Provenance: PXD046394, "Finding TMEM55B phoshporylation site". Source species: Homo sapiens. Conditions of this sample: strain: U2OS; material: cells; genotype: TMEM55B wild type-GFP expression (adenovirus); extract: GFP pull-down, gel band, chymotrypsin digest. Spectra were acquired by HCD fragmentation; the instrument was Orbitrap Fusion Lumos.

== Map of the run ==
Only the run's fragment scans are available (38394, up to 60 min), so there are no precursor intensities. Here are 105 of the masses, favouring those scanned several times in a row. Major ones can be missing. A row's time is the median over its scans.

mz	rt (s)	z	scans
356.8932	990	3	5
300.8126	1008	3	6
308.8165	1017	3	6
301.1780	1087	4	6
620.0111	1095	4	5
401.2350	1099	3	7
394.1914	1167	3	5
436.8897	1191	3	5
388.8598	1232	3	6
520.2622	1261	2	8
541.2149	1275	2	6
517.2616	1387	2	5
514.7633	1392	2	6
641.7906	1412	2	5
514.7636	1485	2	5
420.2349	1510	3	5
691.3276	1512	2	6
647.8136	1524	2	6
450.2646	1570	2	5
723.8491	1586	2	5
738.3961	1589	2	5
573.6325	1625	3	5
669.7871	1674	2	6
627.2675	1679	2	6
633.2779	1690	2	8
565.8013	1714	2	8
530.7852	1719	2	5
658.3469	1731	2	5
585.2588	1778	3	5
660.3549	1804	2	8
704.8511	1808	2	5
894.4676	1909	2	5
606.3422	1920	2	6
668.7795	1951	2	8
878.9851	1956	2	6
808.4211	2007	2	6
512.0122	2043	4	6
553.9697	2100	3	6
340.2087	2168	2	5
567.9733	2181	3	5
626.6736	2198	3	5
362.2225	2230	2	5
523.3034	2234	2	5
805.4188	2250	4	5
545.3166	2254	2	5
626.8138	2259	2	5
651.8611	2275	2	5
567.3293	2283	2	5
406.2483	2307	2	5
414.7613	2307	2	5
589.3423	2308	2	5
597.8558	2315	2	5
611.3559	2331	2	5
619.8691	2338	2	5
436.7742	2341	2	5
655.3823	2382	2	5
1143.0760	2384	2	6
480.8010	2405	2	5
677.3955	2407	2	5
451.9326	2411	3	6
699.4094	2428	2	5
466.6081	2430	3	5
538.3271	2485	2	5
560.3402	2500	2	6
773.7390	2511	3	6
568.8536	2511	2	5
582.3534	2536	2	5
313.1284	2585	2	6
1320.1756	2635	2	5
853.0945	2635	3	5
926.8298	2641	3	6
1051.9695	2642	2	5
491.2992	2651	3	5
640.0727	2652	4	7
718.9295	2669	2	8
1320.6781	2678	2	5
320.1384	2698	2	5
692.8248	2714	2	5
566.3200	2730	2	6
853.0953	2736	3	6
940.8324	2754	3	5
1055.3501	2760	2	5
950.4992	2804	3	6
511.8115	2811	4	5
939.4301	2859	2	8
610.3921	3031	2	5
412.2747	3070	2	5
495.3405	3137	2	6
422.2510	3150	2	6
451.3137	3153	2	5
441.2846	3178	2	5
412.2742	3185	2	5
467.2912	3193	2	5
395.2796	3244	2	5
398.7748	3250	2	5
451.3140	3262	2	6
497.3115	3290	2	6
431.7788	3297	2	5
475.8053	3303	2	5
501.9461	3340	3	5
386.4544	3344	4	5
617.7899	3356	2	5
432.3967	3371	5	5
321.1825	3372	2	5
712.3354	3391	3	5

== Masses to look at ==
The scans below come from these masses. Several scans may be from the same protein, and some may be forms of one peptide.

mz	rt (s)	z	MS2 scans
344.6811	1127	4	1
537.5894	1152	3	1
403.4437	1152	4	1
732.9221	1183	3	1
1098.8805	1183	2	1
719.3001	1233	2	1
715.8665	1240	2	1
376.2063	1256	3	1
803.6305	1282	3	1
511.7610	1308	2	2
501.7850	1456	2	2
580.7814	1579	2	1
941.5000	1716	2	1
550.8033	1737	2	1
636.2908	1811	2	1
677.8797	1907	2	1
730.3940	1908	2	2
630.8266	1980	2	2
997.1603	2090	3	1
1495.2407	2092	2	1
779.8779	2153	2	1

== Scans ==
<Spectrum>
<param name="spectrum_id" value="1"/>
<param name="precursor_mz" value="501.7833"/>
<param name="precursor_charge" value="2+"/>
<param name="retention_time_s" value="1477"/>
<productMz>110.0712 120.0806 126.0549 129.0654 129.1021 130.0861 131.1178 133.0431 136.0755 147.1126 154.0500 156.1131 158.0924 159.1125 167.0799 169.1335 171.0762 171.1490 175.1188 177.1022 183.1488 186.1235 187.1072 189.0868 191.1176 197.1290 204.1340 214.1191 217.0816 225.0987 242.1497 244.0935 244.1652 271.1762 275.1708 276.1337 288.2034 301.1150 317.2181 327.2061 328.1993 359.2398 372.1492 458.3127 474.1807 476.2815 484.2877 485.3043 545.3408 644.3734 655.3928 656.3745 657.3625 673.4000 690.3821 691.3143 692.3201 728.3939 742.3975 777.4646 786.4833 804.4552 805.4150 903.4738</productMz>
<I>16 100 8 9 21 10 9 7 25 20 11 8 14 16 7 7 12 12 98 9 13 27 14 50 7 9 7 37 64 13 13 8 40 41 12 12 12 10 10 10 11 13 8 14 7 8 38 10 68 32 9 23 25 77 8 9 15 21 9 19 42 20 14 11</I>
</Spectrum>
Marked peaks: 175.1188 = y1, 288.2034 = y2, 359.2398 = y3, 458.3127 = y4, 545.3408 = y5, 673.4000 = y6, 786.4833 = y7, 217.0816 = b2, 158.0924 = y1-NH3, 271.1762 = y2-NH3, 655.3928 = y6-H2O, 656.3745 = y6-NH3, 328.1993 = y6-H2O++, 189.0868 = a2, 159.1125 = internal SV-CO, 187.1072 = internal SV, 242.1497 = internal IQ
Rank 1: SEIQSVALR (confidence 99%)
Source protein: tRNA (32-2'-O)-methyltransferase regulator THADA (THADA, Q6YHU6)

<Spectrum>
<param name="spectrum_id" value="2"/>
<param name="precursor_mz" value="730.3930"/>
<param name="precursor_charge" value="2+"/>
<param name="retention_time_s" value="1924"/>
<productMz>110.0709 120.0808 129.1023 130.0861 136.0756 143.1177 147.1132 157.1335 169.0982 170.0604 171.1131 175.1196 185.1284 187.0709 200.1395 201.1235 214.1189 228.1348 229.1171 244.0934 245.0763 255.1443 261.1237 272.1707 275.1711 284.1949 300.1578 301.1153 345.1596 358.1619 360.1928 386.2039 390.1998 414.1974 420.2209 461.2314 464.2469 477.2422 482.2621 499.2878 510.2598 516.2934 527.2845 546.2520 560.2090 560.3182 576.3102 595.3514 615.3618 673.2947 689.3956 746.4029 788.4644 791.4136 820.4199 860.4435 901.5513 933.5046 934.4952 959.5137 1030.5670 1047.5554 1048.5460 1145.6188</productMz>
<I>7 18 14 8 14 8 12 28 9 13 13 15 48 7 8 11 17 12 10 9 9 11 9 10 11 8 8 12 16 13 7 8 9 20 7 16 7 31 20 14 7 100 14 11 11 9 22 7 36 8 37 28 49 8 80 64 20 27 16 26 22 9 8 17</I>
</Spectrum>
Marked peaks: 147.1132 = y1, 275.1711 = y3, 390.1998 = y4, 461.2314 = y5, 820.4199 = y8, 933.5046 = y9, 171.1131 = b2, 300.1578 = b3, 414.1974 = b4, 527.2845 = b5, 129.1023 = y1-H2O, 130.0861 = y1-NH3, 200.1395 = y2-H2O, 201.1235 = y2-NH3, 510.2598 = b5-NH3, 143.1177 = a2, 386.2039 = a4, 499.2878 = a5, 244.0934 = internal ADG, 301.1153 = internal GEN, 360.1928 = internal PYV, 136.0756 = immonium Y
Rank 1: LGENIIPYVADGAK (confidence 99%)
Source protein: tRNA (32-2'-O)-methyltransferase regulator THADA (THADA, Q6YHU6)
Probable co-eluting peptide: SDIDEIVLVGGSTR, charge 2, m/z 730.88; its peaks: 175.1196 = y1, 420.2209 = y4, 477.2422 = y5, 576.3102 = y6, 689.3956 = y7, 788.4644 = y8, 901.5513 = y9, 1145.6188 = y11

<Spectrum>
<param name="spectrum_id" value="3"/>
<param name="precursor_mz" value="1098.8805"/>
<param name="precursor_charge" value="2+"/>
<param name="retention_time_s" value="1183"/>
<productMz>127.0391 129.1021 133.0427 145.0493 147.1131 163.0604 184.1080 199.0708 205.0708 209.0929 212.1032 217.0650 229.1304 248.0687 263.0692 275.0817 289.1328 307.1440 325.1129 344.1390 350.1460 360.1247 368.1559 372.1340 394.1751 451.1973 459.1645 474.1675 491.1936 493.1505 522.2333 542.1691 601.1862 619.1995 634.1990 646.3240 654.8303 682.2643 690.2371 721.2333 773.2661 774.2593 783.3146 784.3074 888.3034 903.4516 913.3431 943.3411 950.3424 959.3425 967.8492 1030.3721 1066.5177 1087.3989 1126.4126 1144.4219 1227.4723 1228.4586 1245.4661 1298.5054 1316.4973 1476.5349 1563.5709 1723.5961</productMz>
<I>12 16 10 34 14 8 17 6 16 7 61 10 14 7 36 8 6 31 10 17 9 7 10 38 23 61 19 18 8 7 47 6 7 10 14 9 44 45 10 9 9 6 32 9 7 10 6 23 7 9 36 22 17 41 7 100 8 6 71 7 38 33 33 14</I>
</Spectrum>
Marked peaks: 147.1131 = y1, 307.1440 = y2, 394.1751 = y3, 451.1973 = y4, 522.2333 = y5, 682.2643 = y6, 783.3146 = y7, 943.3411 = y8, 1030.3721 = y9, 1087.3989 = y10, 1144.4219 = y11, 1245.4661 = y12, 1316.4973 = y13, 1476.5349 = y14, 1563.5709 = y15, 1723.5961 = y16, 967.8492 = y18++, 263.0692 = b2, 360.1247 = b3, 474.1675 = b4, 634.1990 = b5, 721.2333 = b6, 129.1021 = y1-H2O, 289.1328 = y2-H2O, 1126.4126 = y11-H2O, 1227.4723 = y12-H2O, 1298.5054 = y13-H2O, 959.3425 = y18-NH3++, 199.0708 = b2-CH4SO, 888.3034 = b8-CH4SO, 184.1080 = internal PN-CO, 212.1032 = internal PN, 248.0687 = internal C(cam)S, 275.0817 = internal NC(cam), 372.1340 = internal PNC(cam), 459.1645 = internal PNC(cam)S, 493.1505 = internal C(cam)TC(cam)A, 619.1995 = internal PNC(cam)SC(cam), 690.2371 = internal PNC(cam)SC(cam)A, 133.0427 = immonium C(cam)
Rank 1: M(ox)DPNC(cam)SC(cam)ATGGSC(cam)TC(cam)AGSC(cam)K (confidence 99%)
Source protein: Metallothionein-1E (MT1E, P04732)

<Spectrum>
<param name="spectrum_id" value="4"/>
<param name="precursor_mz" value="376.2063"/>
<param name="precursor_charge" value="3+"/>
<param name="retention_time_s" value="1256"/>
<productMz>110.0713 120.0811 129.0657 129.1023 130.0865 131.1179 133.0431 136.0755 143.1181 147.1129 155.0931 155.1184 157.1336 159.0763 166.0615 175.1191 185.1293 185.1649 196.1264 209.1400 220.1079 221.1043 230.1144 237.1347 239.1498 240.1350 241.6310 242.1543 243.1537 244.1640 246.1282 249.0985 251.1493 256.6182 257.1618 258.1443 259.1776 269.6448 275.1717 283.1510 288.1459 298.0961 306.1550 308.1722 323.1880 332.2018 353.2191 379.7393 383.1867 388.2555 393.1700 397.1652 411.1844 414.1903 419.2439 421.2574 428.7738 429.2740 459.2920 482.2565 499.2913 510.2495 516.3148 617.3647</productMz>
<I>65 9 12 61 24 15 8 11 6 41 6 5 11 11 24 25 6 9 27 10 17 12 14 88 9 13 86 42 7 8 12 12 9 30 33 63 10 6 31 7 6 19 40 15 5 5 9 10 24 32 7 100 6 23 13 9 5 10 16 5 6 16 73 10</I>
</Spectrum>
Marked peaks: 147.1129 = y1, 275.1717 = y2, 388.2555 = y3, 459.2920 = y4, 516.3148 = y5, 617.3647 = y6, 237.1347 = b2, 397.1652 = b3, 510.2495 = b4, 306.1550 = b5++, 129.1023 = y1-H2O, 130.0865 = y1-NH3, 257.1618 = y2-H2O, 258.1443 = y2-NH3, 499.2913 = y5-NH3, 209.1400 = a2, 482.2565 = a4, 129.0657 = internal GA, 157.1336 = internal AL-CO, 159.0763 = internal TG, 185.1293 = internal AL, 230.1144 = internal TGA, 298.0961 = internal HC(cam), 411.1844 = internal HC(cam)I, 110.0713 = immonium H, 133.0431 = immonium C(cam)
Rank 1: VHC(cam)ITGALQK (confidence 99%)
Source protein: tRNA (32-2'-O)-methyltransferase regulator THADA (THADA, Q6YHU6)

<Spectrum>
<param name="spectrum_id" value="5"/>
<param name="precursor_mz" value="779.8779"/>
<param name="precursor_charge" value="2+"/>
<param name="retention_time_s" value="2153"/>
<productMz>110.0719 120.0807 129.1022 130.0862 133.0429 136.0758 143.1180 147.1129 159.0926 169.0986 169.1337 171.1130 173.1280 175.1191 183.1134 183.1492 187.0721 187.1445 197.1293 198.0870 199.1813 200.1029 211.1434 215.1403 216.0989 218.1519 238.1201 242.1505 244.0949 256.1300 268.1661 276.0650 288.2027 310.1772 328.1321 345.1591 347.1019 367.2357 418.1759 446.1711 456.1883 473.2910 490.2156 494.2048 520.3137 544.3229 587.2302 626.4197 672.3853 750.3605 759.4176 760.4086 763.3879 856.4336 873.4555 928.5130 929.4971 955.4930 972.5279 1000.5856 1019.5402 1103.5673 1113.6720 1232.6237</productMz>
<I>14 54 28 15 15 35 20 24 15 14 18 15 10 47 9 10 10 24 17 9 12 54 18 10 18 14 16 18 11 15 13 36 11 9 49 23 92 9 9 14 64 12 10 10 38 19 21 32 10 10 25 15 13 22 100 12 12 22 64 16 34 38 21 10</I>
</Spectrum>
Marked peaks: 175.1191 = y1, 288.2027 = y2, 473.2910 = y4, 544.3229 = y5, 672.3853 = y6, 759.4176 = y7, 873.4555 = y8, 972.5279 = y9, 1103.5673 = y10, 328.1321 = b3, 456.1883 = b4, 587.2302 = b5, 856.4336 = y8-NH3, 955.4930 = y9-NH3, 345.1591 = internal MVN
Rank 1: C(pyrocam)IAQMVNSQAANIR (confidence 70%) or another sequence or form (confidence 30%)
Source protein: Brefeldin A-inhibited guanine nucleotide-exchange protein 1 (ARFGEF1, Q9Y6D6) (or a close relative), if the peptide is right

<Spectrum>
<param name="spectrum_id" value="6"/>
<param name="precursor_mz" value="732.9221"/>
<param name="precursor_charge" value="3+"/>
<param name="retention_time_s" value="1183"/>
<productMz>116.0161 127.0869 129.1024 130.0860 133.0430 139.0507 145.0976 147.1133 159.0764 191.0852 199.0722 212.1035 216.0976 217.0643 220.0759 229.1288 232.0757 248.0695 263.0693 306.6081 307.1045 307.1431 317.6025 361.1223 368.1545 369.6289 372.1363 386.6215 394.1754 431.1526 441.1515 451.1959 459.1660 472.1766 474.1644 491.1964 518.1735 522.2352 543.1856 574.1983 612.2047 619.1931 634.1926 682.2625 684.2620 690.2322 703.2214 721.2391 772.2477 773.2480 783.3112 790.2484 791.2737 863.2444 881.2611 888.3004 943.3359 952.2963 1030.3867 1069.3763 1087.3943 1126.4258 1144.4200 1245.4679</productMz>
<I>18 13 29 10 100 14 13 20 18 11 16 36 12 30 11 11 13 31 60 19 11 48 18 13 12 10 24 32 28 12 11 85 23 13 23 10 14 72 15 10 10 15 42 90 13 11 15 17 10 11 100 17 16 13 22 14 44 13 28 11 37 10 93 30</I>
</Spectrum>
The same neutral mass as scan 3, in a different charge state and at about the same time. Recurring here: that scan's y5, y6, y7, y8, y9, y10, y11 and y12.
Marked peaks: 147.1133 = y1, 307.1431 = y2, 394.1754 = y3, 451.1959 = y4, 522.2352 = y5, 682.2625 = y6, 783.3112 = y7, 943.3359 = y8, 472.1766 = y8++, 1030.3867 = y9, 1087.3943 = y10, 1144.4200 = y11, 1245.4679 = y12, 263.0693 = b2, 474.1644 = b4, 634.1926 = b5, 881.2611 = b7, 952.2963 = b8, 129.1024 = y1-H2O, 130.0860 = y1-NH3, 1069.3763 = y10-H2O, 199.0722 = b2-CH4SO, 703.2214 = b6-H2O, 863.2444 = b7-H2O, 888.3004 = b8-CH4SO, 159.0764 = internal TG, 212.1035 = internal PN, 216.0976 = internal TGG, 220.0759 = internal C(cam)S-CO, 232.0757 = internal C(cam)A, 248.0695 = internal C(cam)S, 372.1363 = internal PNC(cam), 459.1660 = internal PNC(cam)S, 619.1931 = internal PNC(cam)SC(cam), 690.2322 = internal PNC(cam)SC(cam)A, 133.0430 = immonium C(cam)
Rank 1: M(ox)DPNC(cam)SC(cam)ATGGSC(cam)TC(cam)AGSC(cam)K (confidence 99%)
Source protein: Metallothionein-1E (MT1E, P04732)

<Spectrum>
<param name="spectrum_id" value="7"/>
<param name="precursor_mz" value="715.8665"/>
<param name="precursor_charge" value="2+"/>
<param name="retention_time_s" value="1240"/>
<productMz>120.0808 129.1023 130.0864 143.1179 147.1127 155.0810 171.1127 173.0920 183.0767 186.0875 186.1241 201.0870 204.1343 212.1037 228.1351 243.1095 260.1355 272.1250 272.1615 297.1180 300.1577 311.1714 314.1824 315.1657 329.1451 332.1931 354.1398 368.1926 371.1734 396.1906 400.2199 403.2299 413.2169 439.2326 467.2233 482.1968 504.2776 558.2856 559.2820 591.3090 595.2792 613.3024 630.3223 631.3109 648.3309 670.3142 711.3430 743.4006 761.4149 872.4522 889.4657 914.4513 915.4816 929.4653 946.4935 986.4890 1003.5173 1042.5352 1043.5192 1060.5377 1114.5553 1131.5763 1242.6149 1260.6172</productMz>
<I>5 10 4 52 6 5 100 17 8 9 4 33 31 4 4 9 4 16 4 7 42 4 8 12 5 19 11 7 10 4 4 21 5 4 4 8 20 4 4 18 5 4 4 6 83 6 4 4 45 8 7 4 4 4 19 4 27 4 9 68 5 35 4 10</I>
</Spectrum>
Marked peaks: 147.1127 = y1, 204.1343 = y2, 332.1931 = y3, 403.2299 = y4, 504.2776 = y5, 591.3090 = y6, 648.3309 = y7, 761.4149 = y8, 889.4657 = y9, 946.4935 = y10, 1003.5173 = y11, 1060.5377 = y12, 1131.5763 = y13, 1260.6172 = y14, 171.1127 = b2, 300.1577 = b3, 670.3142 = b8, 129.1023 = y1-H2O, 130.0864 = y1-NH3, 186.1241 = y2-H2O, 314.1824 = y3-H2O, 315.1657 = y3-NH3, 630.3223 = y7-H2O, 631.3109 = y7-NH3, 743.4006 = y8-H2O, 872.4522 = y9-NH3, 929.4653 = y10-NH3, 986.4890 = y11-NH3, 1042.5352 = y12-H2O, 1043.5192 = y12-NH3, 1114.5553 = y13-NH3, 1242.6149 = y14-H2O, 467.2233 = b6-H2O, 143.1179 = a2, 272.1615 = a3, 155.0810 = internal TA-H2O, 173.0920 = internal TA, 183.0767 = internal AE-H2O, 186.0875 = internal GQ, 201.0870 = internal AE, 243.1095 = internal GGQ, 272.1250 = internal AEA, 329.1451 = internal AEAG
Rank 1: VAEAGGGQLGSTAQGK (confidence 99%)
Source protein: MyoD family inhibitor domain-containing protein (MDFIC, Q9P1T7)

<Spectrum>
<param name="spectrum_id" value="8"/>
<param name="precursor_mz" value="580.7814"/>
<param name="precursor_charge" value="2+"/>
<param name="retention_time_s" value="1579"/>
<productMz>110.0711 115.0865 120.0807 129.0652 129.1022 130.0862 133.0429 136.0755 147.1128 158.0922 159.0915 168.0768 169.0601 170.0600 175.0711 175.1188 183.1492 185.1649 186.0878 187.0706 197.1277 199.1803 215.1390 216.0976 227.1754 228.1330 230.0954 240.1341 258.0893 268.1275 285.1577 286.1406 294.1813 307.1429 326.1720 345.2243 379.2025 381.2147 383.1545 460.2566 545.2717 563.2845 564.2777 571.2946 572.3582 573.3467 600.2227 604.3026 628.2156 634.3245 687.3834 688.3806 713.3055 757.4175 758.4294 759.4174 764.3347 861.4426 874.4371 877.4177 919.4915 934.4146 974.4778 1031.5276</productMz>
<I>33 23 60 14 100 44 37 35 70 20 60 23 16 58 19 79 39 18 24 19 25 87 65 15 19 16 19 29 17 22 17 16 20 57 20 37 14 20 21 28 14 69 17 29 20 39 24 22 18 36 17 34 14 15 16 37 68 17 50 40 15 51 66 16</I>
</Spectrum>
Marked peaks: no assignments
Rank 1: none found

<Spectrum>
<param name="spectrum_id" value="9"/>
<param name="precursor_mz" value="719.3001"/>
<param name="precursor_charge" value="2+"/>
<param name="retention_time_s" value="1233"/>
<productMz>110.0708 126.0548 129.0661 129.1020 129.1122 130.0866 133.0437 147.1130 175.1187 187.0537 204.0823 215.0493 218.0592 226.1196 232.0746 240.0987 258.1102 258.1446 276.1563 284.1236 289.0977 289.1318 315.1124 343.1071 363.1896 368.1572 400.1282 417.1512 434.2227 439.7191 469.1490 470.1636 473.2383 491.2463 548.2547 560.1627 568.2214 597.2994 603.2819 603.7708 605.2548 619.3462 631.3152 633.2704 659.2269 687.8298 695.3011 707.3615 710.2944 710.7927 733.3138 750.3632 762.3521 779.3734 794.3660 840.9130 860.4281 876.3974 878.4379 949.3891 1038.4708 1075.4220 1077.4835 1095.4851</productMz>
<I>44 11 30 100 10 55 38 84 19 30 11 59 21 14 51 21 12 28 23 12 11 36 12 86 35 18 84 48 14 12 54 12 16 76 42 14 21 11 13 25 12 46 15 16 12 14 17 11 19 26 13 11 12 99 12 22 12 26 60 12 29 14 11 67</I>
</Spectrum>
Marked peaks: 147.1130 = y1, 276.1563 = y2, 363.1896 = y3, 434.2227 = y4, 491.2463 = y5, 619.3462 = y6, 779.3734 = y7, 878.4379 = y8, 439.7191 = y8++, 1038.4708 = y9, 1095.4851 = y10, 548.2547 = y10++, 215.0493 = b2, 343.1071 = b3, 400.1282 = b4, 560.1627 = b5, 659.2269 = b6, 1075.4220 = b10, 129.1020 = y1-H2O, 130.0866 = y1-NH3, 258.1446 = y2-H2O, 473.2383 = y5-H2O, 762.3521 = y7-NH3, 860.4281 = y8-H2O, 1077.4835 = y10-H2O, 603.2819 = y11-H2O++, 603.7708 = y11-NH3++, 187.0537 = a2, 315.1124 = a3, 710.2944 = precursor-H2O++, 710.7927 = precursor-NH3++, 129.0661 = internal GA, 218.0592 = internal GC(cam), 289.1318 = internal C(cam)K, 133.0437 = immonium C(cam)
Rank 1: C(pyrocam)AQGC(cam)VC(cam)KGASEK (confidence 75%) or another sequence or form (confidence 25%)
Source protein: Metallothionein-1E (MT1E, P04732) (or a close relative), if the peptide is right

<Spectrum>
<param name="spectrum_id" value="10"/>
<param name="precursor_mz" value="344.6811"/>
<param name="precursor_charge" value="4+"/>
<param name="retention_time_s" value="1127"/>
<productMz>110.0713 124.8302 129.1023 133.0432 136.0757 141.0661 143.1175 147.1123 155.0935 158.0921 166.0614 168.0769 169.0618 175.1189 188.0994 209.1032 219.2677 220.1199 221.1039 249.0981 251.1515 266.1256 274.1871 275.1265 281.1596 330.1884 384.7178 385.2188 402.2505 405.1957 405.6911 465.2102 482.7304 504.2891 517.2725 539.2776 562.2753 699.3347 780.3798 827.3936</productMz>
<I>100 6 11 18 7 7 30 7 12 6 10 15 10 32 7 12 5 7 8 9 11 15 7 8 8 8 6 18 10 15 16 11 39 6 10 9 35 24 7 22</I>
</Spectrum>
Marked peaks: 175.1189 = y1, 274.1871 = y2, 562.2753 = y4, 699.3347 = y5, 827.3936 = y6, 482.7304 = y7++, 539.2776 = y8++, 385.2188 = y3-NH3, 405.6911 = y6-NH3++, 168.0769 = b2-H2O, 169.0618 = b2-NH3, 281.1596 = b3-H2O, 330.1884 = b6-H2O++, 158.0921 = a2, 251.1515 = internal IH, 266.1256 = internal HQ, 110.0713 = immonium H, 133.0432 = immonium C(cam)
Rank 1: QGLIHQHC(cam)QVR (confidence 99%)
Source protein: tRNA (32-2'-O)-methyltransferase regulator THADA (THADA, Q6YHU6)

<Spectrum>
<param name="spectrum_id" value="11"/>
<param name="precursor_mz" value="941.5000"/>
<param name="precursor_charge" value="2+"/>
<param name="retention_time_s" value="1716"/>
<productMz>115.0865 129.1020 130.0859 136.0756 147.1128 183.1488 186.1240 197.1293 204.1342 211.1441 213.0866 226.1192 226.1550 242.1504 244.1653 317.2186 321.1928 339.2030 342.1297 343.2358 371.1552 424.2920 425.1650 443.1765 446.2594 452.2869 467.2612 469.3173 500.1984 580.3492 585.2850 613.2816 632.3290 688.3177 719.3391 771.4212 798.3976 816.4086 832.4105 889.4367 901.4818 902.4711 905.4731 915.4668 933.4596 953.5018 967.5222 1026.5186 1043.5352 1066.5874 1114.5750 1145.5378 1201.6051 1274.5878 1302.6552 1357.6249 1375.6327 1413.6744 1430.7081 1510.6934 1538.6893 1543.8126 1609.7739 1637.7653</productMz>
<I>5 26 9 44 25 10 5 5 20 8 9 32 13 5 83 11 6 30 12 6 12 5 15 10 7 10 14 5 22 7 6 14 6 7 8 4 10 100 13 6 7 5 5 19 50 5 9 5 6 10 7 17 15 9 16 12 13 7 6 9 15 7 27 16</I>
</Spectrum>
Marked peaks: 147.1128 = y1, 204.1342 = y2, 317.2186 = y3, 446.2594 = y4, 632.3290 = y6, 816.4086 = y8, 1043.5352 = y10, 1114.5750 = y11, 1201.6051 = y12, 1302.6552 = y13, 1430.7081 = y14, 211.1441 = b2, 339.2030 = b3, 452.2869 = b4, 580.3492 = b5, 967.5222 = b9, 1066.5874 = b10, 129.1020 = y1-H2O, 130.0859 = y1-NH3, 186.1240 = y2-H2O, 798.3976 = y8-H2O, 1026.5186 = y10-NH3, 1413.6744 = y14-NH3, 321.1928 = b3-H2O, 183.1488 = a2, 424.2920 = a4, 371.1552 = internal PSGE, 467.2612 = internal PQLQ, 500.1984 = internal PSGEE, 613.2816 = internal PSGEEI
Rank 1: LPQLQTSAQVPSGEEIGK (confidence 99%)
Source protein: MyoD family inhibitor domain-containing protein (MDFIC, Q9P1T7)

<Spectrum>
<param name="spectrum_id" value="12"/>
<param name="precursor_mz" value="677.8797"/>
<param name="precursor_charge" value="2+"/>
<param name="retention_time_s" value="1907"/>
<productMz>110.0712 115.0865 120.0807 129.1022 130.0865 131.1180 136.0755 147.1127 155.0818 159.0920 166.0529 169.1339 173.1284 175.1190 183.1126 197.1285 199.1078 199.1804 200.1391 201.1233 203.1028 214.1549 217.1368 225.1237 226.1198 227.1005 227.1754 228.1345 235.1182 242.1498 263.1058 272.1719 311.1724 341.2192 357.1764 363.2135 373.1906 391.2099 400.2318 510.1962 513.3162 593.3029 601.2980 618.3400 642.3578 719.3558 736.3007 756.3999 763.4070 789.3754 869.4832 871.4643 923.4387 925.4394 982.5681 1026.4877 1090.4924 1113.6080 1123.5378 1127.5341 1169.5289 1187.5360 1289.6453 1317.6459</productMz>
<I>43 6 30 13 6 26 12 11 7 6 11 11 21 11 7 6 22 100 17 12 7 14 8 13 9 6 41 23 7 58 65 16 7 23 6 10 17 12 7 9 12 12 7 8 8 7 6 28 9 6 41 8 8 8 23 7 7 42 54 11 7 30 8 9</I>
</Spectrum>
Marked peaks: 175.1190 = y1, 272.1719 = y2, 400.2318 = y3, 513.3162 = y4, 642.3578 = y5, 756.3999 = y6, 869.4832 = y7, 982.5681 = y8, 1113.6080 = y9, 242.1498 = b2, 373.1906 = b3, 225.1237 = b2-NH3, 214.1549 = a2, 341.2192 = internal ILN, 357.1764 = internal LNE
Rank 1: LQMILNEIQPR (confidence 99%)
Source protein: tRNA (32-2'-O)-methyltransferase regulator THADA (THADA, Q6YHU6)

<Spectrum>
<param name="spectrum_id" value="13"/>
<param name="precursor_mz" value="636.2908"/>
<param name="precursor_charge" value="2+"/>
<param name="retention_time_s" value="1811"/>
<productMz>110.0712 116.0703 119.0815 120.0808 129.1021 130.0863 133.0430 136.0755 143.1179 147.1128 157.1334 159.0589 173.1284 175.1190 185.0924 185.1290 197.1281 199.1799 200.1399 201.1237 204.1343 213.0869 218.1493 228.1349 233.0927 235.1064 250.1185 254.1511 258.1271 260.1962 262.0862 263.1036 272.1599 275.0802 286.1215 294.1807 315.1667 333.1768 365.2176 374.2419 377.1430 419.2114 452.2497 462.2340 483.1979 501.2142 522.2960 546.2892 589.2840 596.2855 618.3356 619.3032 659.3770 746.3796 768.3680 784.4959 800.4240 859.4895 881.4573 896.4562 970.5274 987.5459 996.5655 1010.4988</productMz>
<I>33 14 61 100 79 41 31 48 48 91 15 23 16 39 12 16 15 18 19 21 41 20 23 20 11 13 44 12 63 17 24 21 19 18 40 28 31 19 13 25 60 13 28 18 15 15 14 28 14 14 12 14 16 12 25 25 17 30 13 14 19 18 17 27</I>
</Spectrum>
Marked peaks: 147.1128 = y1, 294.1807 = y2, 522.2960 = y4, 896.4562 = y7, 1010.4988 = y8, 262.0862 = b2, 129.1021 = y1-H2O, 130.0863 = y1-NH3, 120.0808 = immonium F, 133.0430 = immonium C(cam)
Rank 1: TC(cam)NC(cam)TLDIFK (confidence 99%)
Source protein: Brefeldin A-inhibited guanine nucleotide-exchange protein 1 (ARFGEF1, Q9Y6D6)

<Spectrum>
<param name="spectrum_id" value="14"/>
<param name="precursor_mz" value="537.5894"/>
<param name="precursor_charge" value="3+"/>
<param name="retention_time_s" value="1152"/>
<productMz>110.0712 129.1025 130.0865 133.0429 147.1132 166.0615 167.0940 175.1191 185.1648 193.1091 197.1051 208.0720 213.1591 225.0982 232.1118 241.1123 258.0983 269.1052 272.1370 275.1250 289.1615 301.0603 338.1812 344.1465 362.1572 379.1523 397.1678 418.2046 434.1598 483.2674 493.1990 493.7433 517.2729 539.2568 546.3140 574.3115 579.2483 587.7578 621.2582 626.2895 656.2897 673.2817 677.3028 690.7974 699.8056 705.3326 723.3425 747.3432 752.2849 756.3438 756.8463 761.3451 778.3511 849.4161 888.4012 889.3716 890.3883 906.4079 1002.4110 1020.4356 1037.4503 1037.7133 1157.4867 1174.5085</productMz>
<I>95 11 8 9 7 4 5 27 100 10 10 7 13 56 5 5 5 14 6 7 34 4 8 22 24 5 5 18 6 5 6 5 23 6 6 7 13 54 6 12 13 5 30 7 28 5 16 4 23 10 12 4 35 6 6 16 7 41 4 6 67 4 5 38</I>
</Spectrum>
Marked peaks: 175.1191 = y1, 289.1615 = y2, 418.2046 = y3, 517.2729 = y4, 677.3028 = y5, 778.3511 = y6, 906.4079 = y7, 1037.4503 = y8, 1174.5085 = y9, 587.7578 = y9++, 656.2897 = y10++, 699.8056 = y11++, 756.3438 = y12++, 213.1591 = b2, 574.3115 = b5, 272.1370 = y2-NH3, 888.4012 = y7-H2O, 1157.4867 = y9-NH3, 579.2483 = y9-NH3++, 690.7974 = y11-H2O++, 747.3432 = y12-H2O++, 185.1648 = a2, 546.3140 = a5, 197.1051 = internal SH-CO, 225.0982 = internal SH, 241.1123 = internal HM-CO, 269.1052 = internal HM, 275.1250 = internal HH, 344.1465 = internal SHH-H2O, 362.1572 = internal SHH, 397.1678 = internal HMQ, 493.1990 = internal SHHM, 110.0712 = immonium H, 133.0429 = immonium C(cam), 756.8463 = y12++ 13C
Rank 1: VISHHMQTC(cam)VENR (confidence 99%)
Source protein: tRNA (32-2'-O)-methyltransferase regulator THADA (THADA, Q6YHU6)
Probable co-eluting peptide: DRDYSDHPSGGSYR, charge 3, m/z 537.90; its peaks: 338.1812 = y2, 539.2568 = y5, 626.2895 = y6, 723.3425 = y7, 752.2849 = b6

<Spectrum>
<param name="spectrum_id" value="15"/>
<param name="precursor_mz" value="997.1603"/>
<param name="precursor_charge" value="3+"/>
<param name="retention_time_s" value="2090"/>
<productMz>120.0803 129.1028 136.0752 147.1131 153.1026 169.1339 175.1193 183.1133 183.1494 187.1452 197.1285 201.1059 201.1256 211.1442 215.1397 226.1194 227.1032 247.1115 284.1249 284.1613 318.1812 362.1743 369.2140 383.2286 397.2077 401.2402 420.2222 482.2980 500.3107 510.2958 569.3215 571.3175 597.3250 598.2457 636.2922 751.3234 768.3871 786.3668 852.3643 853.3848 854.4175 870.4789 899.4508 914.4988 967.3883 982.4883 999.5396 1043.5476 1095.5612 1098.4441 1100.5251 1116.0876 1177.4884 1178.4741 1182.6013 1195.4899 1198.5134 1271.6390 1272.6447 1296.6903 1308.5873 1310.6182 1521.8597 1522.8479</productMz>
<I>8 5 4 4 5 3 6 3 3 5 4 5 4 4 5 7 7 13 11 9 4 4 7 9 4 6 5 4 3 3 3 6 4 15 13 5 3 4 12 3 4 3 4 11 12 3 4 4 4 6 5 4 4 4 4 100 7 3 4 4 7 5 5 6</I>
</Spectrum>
Marked peaks: 175.1193 = y1, 420.2222 = y4, 636.2922 = y6, 751.3234 = y7, 852.3643 = y8, 967.3883 = y9, 1098.4441 = y10, 1195.4899 = y11, 598.2457 = y11++, 1308.5873 = y12, 201.1256 = b2, 401.2402 = b4, 500.3107 = b5, 1177.4884 = y11-H2O, 1178.4741 = y11-NH3, 183.1133 = b2-H2O, 284.1613 = b3-H2O, 383.2286 = b4-H2O, 482.2980 = b5-H2O, 569.3215 = b6-H2O, 169.1339 = internal PV-CO, 183.1494 = internal IP-CO, 197.1285 = internal PV, 211.1442 = internal IP, 227.1032 = internal PE, 284.1249 = internal PEG, 397.2077 = internal PEGL, 510.2958 = internal PEGLI
Rank 1: LSTVVSPVIQSSSPEGLIPMDTDSESASR (confidence 90%)
Source protein: tRNA (32-2'-O)-methyltransferase regulator THADA (THADA, Q6YHU6)

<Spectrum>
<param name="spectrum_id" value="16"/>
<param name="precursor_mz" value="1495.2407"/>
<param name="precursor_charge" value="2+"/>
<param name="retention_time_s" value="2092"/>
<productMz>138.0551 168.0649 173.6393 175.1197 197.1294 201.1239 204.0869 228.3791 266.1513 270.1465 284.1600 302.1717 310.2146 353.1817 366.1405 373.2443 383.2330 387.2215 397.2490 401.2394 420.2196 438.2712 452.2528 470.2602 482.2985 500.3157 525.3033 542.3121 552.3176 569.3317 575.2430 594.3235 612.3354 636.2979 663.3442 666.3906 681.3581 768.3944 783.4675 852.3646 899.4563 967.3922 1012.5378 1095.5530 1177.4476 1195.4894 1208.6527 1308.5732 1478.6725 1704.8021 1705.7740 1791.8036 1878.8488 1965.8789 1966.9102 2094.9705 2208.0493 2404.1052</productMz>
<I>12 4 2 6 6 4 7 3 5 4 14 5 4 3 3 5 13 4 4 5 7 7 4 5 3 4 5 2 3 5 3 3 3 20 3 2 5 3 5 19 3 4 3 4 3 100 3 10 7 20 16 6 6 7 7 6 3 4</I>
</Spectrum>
Same neutral mass as scan 15, at another charge and at about the same time. The peaks in common include scan 15's b5, y1, y4, y6, y8, y9, y11 and y12.
Marked peaks: 175.1197 = y1, 420.2196 = y4, 636.2979 = y6, 852.3646 = y8, 967.3922 = y9, 1195.4894 = y11, 1308.5732 = y12, 1478.6725 = y14, 1704.8021 = y16, 1791.8036 = y17, 1878.8488 = y18, 1965.8789 = y19, 201.1239 = b2, 302.1717 = b3, 401.2394 = b4, 500.3157 = b5, 783.4675 = b8, 284.1600 = b3-H2O, 383.2330 = b4-H2O, 482.2985 = b5-H2O, 569.3317 = b6-H2O, 666.3906 = b7-H2O, 373.2443 = a4, 197.1294 = internal PV, 310.2146 = internal PVI, 387.2215 = internal STVV, 438.2712 = internal PVIQ, 525.3033 = internal PVIQS, 612.3354 = internal PVIQSS
Rank 1: LSTVVSPVIQSSSPEGLIPMDTDSESASR (confidence 99%)
Source protein: tRNA (32-2'-O)-methyltransferase regulator THADA (THADA, Q6YHU6)

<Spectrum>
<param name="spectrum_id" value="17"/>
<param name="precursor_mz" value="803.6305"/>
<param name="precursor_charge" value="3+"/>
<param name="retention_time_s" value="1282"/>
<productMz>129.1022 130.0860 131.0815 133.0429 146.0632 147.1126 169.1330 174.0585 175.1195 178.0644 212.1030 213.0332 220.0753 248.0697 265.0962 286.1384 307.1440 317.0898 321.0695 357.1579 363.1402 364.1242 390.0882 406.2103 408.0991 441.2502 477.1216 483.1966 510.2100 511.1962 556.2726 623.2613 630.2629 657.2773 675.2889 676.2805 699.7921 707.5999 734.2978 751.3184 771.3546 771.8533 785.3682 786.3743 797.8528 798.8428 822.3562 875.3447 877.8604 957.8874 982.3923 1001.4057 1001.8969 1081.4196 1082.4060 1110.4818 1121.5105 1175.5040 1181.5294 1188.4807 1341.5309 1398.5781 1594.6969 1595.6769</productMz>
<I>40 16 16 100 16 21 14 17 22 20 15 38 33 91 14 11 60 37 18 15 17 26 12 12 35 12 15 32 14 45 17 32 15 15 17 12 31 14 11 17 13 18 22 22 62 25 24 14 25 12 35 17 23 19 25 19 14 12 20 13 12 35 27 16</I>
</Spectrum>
Marked peaks: 147.1126 = y1, 307.1440 = y2, 406.2103 = y3, 623.2613 = y5, 751.3184 = y6, 822.3562 = y7, 982.3923 = y8, 1110.4818 = y9, 1181.5294 = y10, 1341.5309 = y11, 1398.5781 = y12, 699.7921 = y12++, 1594.6969 = y14, 797.8528 = y14++, 877.8604 = y15++, 957.8874 = y16++, 1001.4057 = y17++, 1081.4196 = y18++, 248.0697 = b2, 408.0991 = b3, 129.1022 = y1-H2O, 130.0860 = y1-NH3, 734.2978 = y6-NH3, 390.0882 = b3-H2O, 477.1216 = b4-H2O, 220.0753 = a2, 321.0695 = internal C(cam)C(cam), 357.1579 = internal C(cam)PV, 133.0429 = immonium C(cam)
Rank 1: SC(cam)C(cam)SC(cam)C(cam)PVGC(cam)AKC(cam)AQGC(cam)VC(cam)K (confidence 99%)
Source protein: Metallothionein-1E (MT1E, P04732)

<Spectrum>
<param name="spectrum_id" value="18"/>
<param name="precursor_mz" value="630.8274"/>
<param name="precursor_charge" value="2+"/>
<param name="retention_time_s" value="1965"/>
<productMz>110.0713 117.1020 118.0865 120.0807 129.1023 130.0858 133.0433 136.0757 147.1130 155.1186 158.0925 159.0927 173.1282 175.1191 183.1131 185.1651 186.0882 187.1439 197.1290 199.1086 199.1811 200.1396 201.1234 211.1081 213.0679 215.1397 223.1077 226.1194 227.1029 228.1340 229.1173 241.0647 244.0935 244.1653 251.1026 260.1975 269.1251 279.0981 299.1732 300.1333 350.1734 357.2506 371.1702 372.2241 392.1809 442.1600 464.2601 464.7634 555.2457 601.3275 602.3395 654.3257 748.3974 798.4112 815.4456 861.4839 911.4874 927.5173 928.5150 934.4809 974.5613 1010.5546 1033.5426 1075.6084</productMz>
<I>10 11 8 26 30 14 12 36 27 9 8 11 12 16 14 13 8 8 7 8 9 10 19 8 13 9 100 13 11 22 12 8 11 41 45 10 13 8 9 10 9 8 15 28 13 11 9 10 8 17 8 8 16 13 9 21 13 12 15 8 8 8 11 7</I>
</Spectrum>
Marked peaks: 147.1130 = y1, 244.1653 = y2, 357.2506 = y3, 798.4112 = y6, 911.4874 = y7, 1010.5546 = y8, 251.1026 = b2, 350.1734 = b3, 129.1023 = y1-H2O, 130.0858 = y1-NH3, 223.1077 = a2, 392.1809 = internal IDY, 442.1600 = internal DYY, 555.2457 = internal IDYY, 136.0757 = immonium Y
Rank 1: SYVIDYYLPK (confidence 99%)
Source protein: tRNA (32-2'-O)-methyltransferase regulator THADA (THADA, Q6YHU6)
Probable co-eluting peptide: NATLLFPESIR, charge 2, m/z 630.85; its peaks: 175.1191 = y1, 186.0882 = b2, 601.3275 = y5, 748.3974 = y6, 861.4839 = y7, 974.5613 = y8, 1075.6084 = y9

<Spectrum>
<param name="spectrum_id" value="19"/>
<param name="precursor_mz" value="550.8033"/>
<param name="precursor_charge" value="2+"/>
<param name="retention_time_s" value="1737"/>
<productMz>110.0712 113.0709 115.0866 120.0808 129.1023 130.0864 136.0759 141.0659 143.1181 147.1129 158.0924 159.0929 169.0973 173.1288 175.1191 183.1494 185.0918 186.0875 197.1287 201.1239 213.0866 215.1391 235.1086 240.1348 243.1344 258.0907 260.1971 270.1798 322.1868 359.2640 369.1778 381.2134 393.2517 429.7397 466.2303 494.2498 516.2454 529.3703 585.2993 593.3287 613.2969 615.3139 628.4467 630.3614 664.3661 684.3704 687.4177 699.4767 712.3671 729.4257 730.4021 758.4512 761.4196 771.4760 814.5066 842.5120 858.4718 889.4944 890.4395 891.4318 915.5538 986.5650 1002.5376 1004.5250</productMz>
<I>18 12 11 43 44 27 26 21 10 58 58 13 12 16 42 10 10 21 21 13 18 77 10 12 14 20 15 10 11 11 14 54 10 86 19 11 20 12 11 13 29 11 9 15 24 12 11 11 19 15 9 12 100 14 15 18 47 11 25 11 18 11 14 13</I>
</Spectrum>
Marked peaks: 147.1129 = y1, 393.2517 = y3, 593.3287 = y5, 664.3661 = y6, 761.4196 = y7, 381.2134 = y7++, 858.4718 = y8, 429.7397 = y8++, 243.1344 = b2, 129.1023 = y1-H2O, 130.0864 = y1-NH3, 215.1391 = a2, 240.1348 = internal PAA, 369.1778 = internal PAAE, 466.2303 = internal PPAAE, 516.2454 = internal PAAEF, 613.2969 = internal PPAAEF, 615.3139 = internal PAAEFV, 120.0808 = immonium F
Rank 1: ELPPAAEFVK (confidence 99%)
Source protein: tRNA (32-2'-O)-methyltransferase regulator THADA (THADA, Q6YHU6)
Probable co-eluting peptide: NATDAVGIVLK, charge 2, m/z 550.82; its peaks: 186.0875 = b2, 260.1971 = y2, 359.2640 = y3, 529.3703 = y5, 699.4767 = y7, 814.5066 = y8, 915.5538 = y9

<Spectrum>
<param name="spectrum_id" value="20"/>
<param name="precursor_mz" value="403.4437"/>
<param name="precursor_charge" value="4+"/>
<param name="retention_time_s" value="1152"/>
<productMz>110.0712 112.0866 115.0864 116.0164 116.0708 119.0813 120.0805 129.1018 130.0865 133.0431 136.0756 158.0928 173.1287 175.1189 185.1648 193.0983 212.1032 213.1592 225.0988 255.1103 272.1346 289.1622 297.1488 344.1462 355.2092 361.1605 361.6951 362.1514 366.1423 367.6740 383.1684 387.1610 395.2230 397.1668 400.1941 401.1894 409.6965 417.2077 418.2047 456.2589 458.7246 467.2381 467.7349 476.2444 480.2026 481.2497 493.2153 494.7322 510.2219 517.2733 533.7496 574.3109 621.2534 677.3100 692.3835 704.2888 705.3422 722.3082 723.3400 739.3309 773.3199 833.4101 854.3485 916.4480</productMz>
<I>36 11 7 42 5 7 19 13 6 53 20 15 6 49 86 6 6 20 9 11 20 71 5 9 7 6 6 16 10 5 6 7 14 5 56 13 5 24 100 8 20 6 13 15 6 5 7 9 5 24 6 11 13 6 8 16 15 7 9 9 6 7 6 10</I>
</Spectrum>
Same neutral mass as scan 14, at another charge and at about the same time. Shared peaks include that scan's b2, b5, y1, y2, y3, y4 and y5.
Marked peaks: 175.1189 = y1, 289.1622 = y2, 418.2047 = y3, 517.2733 = y4, 677.3100 = y5, 213.1592 = b2, 574.3109 = b5, 833.4101 = b7, 417.2077 = b7++, 467.7349 = b8++, 158.0928 = y1-NH3, 272.1346 = y2-NH3, 400.1941 = y3-H2O, 510.2219 = y8-H2O++, 916.4480 = b8-H2O, 458.7246 = b8-H2O++, 185.1648 = a2, 225.0988 = internal SH, 397.1668 = internal HMQ, 110.0712 = immonium H, 112.0866 = immonium R-NH3, 133.0431 = immonium C(cam)
Rank 1: VISHHMQTC(cam)VENR (confidence 99%)
Source protein: tRNA (32-2'-O)-methyltransferase regulator THADA (THADA, Q6YHU6)

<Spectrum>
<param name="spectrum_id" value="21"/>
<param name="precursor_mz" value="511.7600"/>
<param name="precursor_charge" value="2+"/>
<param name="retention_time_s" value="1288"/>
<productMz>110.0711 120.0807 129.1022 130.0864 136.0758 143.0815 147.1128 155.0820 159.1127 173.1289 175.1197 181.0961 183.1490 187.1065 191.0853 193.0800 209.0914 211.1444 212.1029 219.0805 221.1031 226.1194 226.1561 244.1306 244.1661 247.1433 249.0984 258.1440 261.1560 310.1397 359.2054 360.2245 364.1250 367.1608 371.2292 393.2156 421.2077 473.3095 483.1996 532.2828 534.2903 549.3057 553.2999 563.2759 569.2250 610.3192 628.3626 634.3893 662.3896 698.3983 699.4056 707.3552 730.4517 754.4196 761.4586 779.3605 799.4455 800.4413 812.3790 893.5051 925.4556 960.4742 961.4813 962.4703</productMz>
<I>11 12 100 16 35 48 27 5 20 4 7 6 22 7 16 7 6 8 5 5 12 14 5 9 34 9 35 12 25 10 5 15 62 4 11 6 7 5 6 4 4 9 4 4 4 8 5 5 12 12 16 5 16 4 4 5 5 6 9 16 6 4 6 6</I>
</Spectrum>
Marked peaks: 147.1128 = y1, 244.1661 = y2, 553.2999 = y5, 610.3192 = y6, 812.3790 = y8, 925.4556 = y9, 211.1444 = b2, 779.3605 = b8, 129.1022 = y1-H2O, 130.0864 = y1-NH3, 226.1561 = y2-H2O, 183.1490 = a2
Rank 1: PLSDGPPDPK (confidence 99%)
Source protein: Brefeldin A-inhibited guanine nucleotide-exchange protein 1 (ARFGEF1, Q9Y6D6)

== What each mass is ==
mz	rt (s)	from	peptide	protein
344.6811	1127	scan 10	QGLIHQHC(cam)QVR	THADA
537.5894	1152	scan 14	VISHHMQTC(cam)VENR	THADA
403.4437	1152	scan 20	VISHHMQTC(cam)VENR	THADA
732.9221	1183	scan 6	M(ox)DPNC(cam)SC(cam)ATGGSC(cam)TC(cam)AGSC(cam)K	MT1E
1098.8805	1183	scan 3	M(ox)DPNC(cam)SC(cam)ATGGSC(cam)TC(cam)AGSC(cam)K	MT1E
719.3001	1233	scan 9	C(pyrocam)AQGC(cam)VC(cam)KGASEK (uncertain)	MT1E (or a close relative), if the peptide is right
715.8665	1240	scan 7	VAEAGGGQLGSTAQGK	MDFIC
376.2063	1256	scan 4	VHC(cam)ITGALQK	THADA
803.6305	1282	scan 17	SC(cam)C(cam)SC(cam)C(cam)PVGC(cam)AKC(cam)AQGC(cam)VC(cam)K	MT1E
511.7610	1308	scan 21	PLSDGPPDPK	ARFGEF1
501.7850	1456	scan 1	SEIQSVALR	THADA
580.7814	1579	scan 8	unlabelled	-
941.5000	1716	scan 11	LPQLQTSAQVPSGEEIGK	MDFIC
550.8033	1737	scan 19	ELPPAAEFVK	THADA
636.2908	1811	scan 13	TC(cam)NC(cam)TLDIFK	ARFGEF1
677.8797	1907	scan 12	LQMILNEIQPR	THADA
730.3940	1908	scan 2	LGENIIPYVADGAK	THADA
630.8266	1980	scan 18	SYVIDYYLPK	THADA
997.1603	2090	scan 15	LSTVVSPVIQSSSPEGLIPMDTDSESASR	THADA
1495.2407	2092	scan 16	LSTVVSPVIQSSSPEGLIPMDTDSESASR	THADA
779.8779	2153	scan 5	C(pyrocam)IAQMVNSQAANIR (uncertain)	ARFGEF1 (or a close relative), if the peptide is right

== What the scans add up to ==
- Scans 1, 2, 4, 10, 12, 14, 15, 16, 18, 19 and 20: 9 peptides of tRNA (32-2'-O)-methyltransferase regulator THADA (THADA, Q6YHU6). These scans cover residues 543-552, 628-638, 924-933, 959-998, 1223-1236, 1647-1655, 1660-1672 and 1888-1897 of its 1953 residues.
- Scans 3, 6 and 17: 2 peptides of Metallothionein-1E (MT1E, P04732). These scans cover residues 1-20 and 32-51 of its 61 residues. Scan 9 may belong here too.
- Scans 7 and 11: 2 peptides of MyoD family inhibitor domain-containing protein (MDFIC, Q9P1T7). These scans cover residues 18-33 and 78-95 of its 246 residues.
- Scans 13 and 21: 2 peptides of Brefeldin A-inhibited guanine nucleotide-exchange protein 1 (ARFGEF1, Q9Y6D6). These scans cover residues 437-446 and 1523-1532 of its 1849 residues. Scan 5 may belong here too.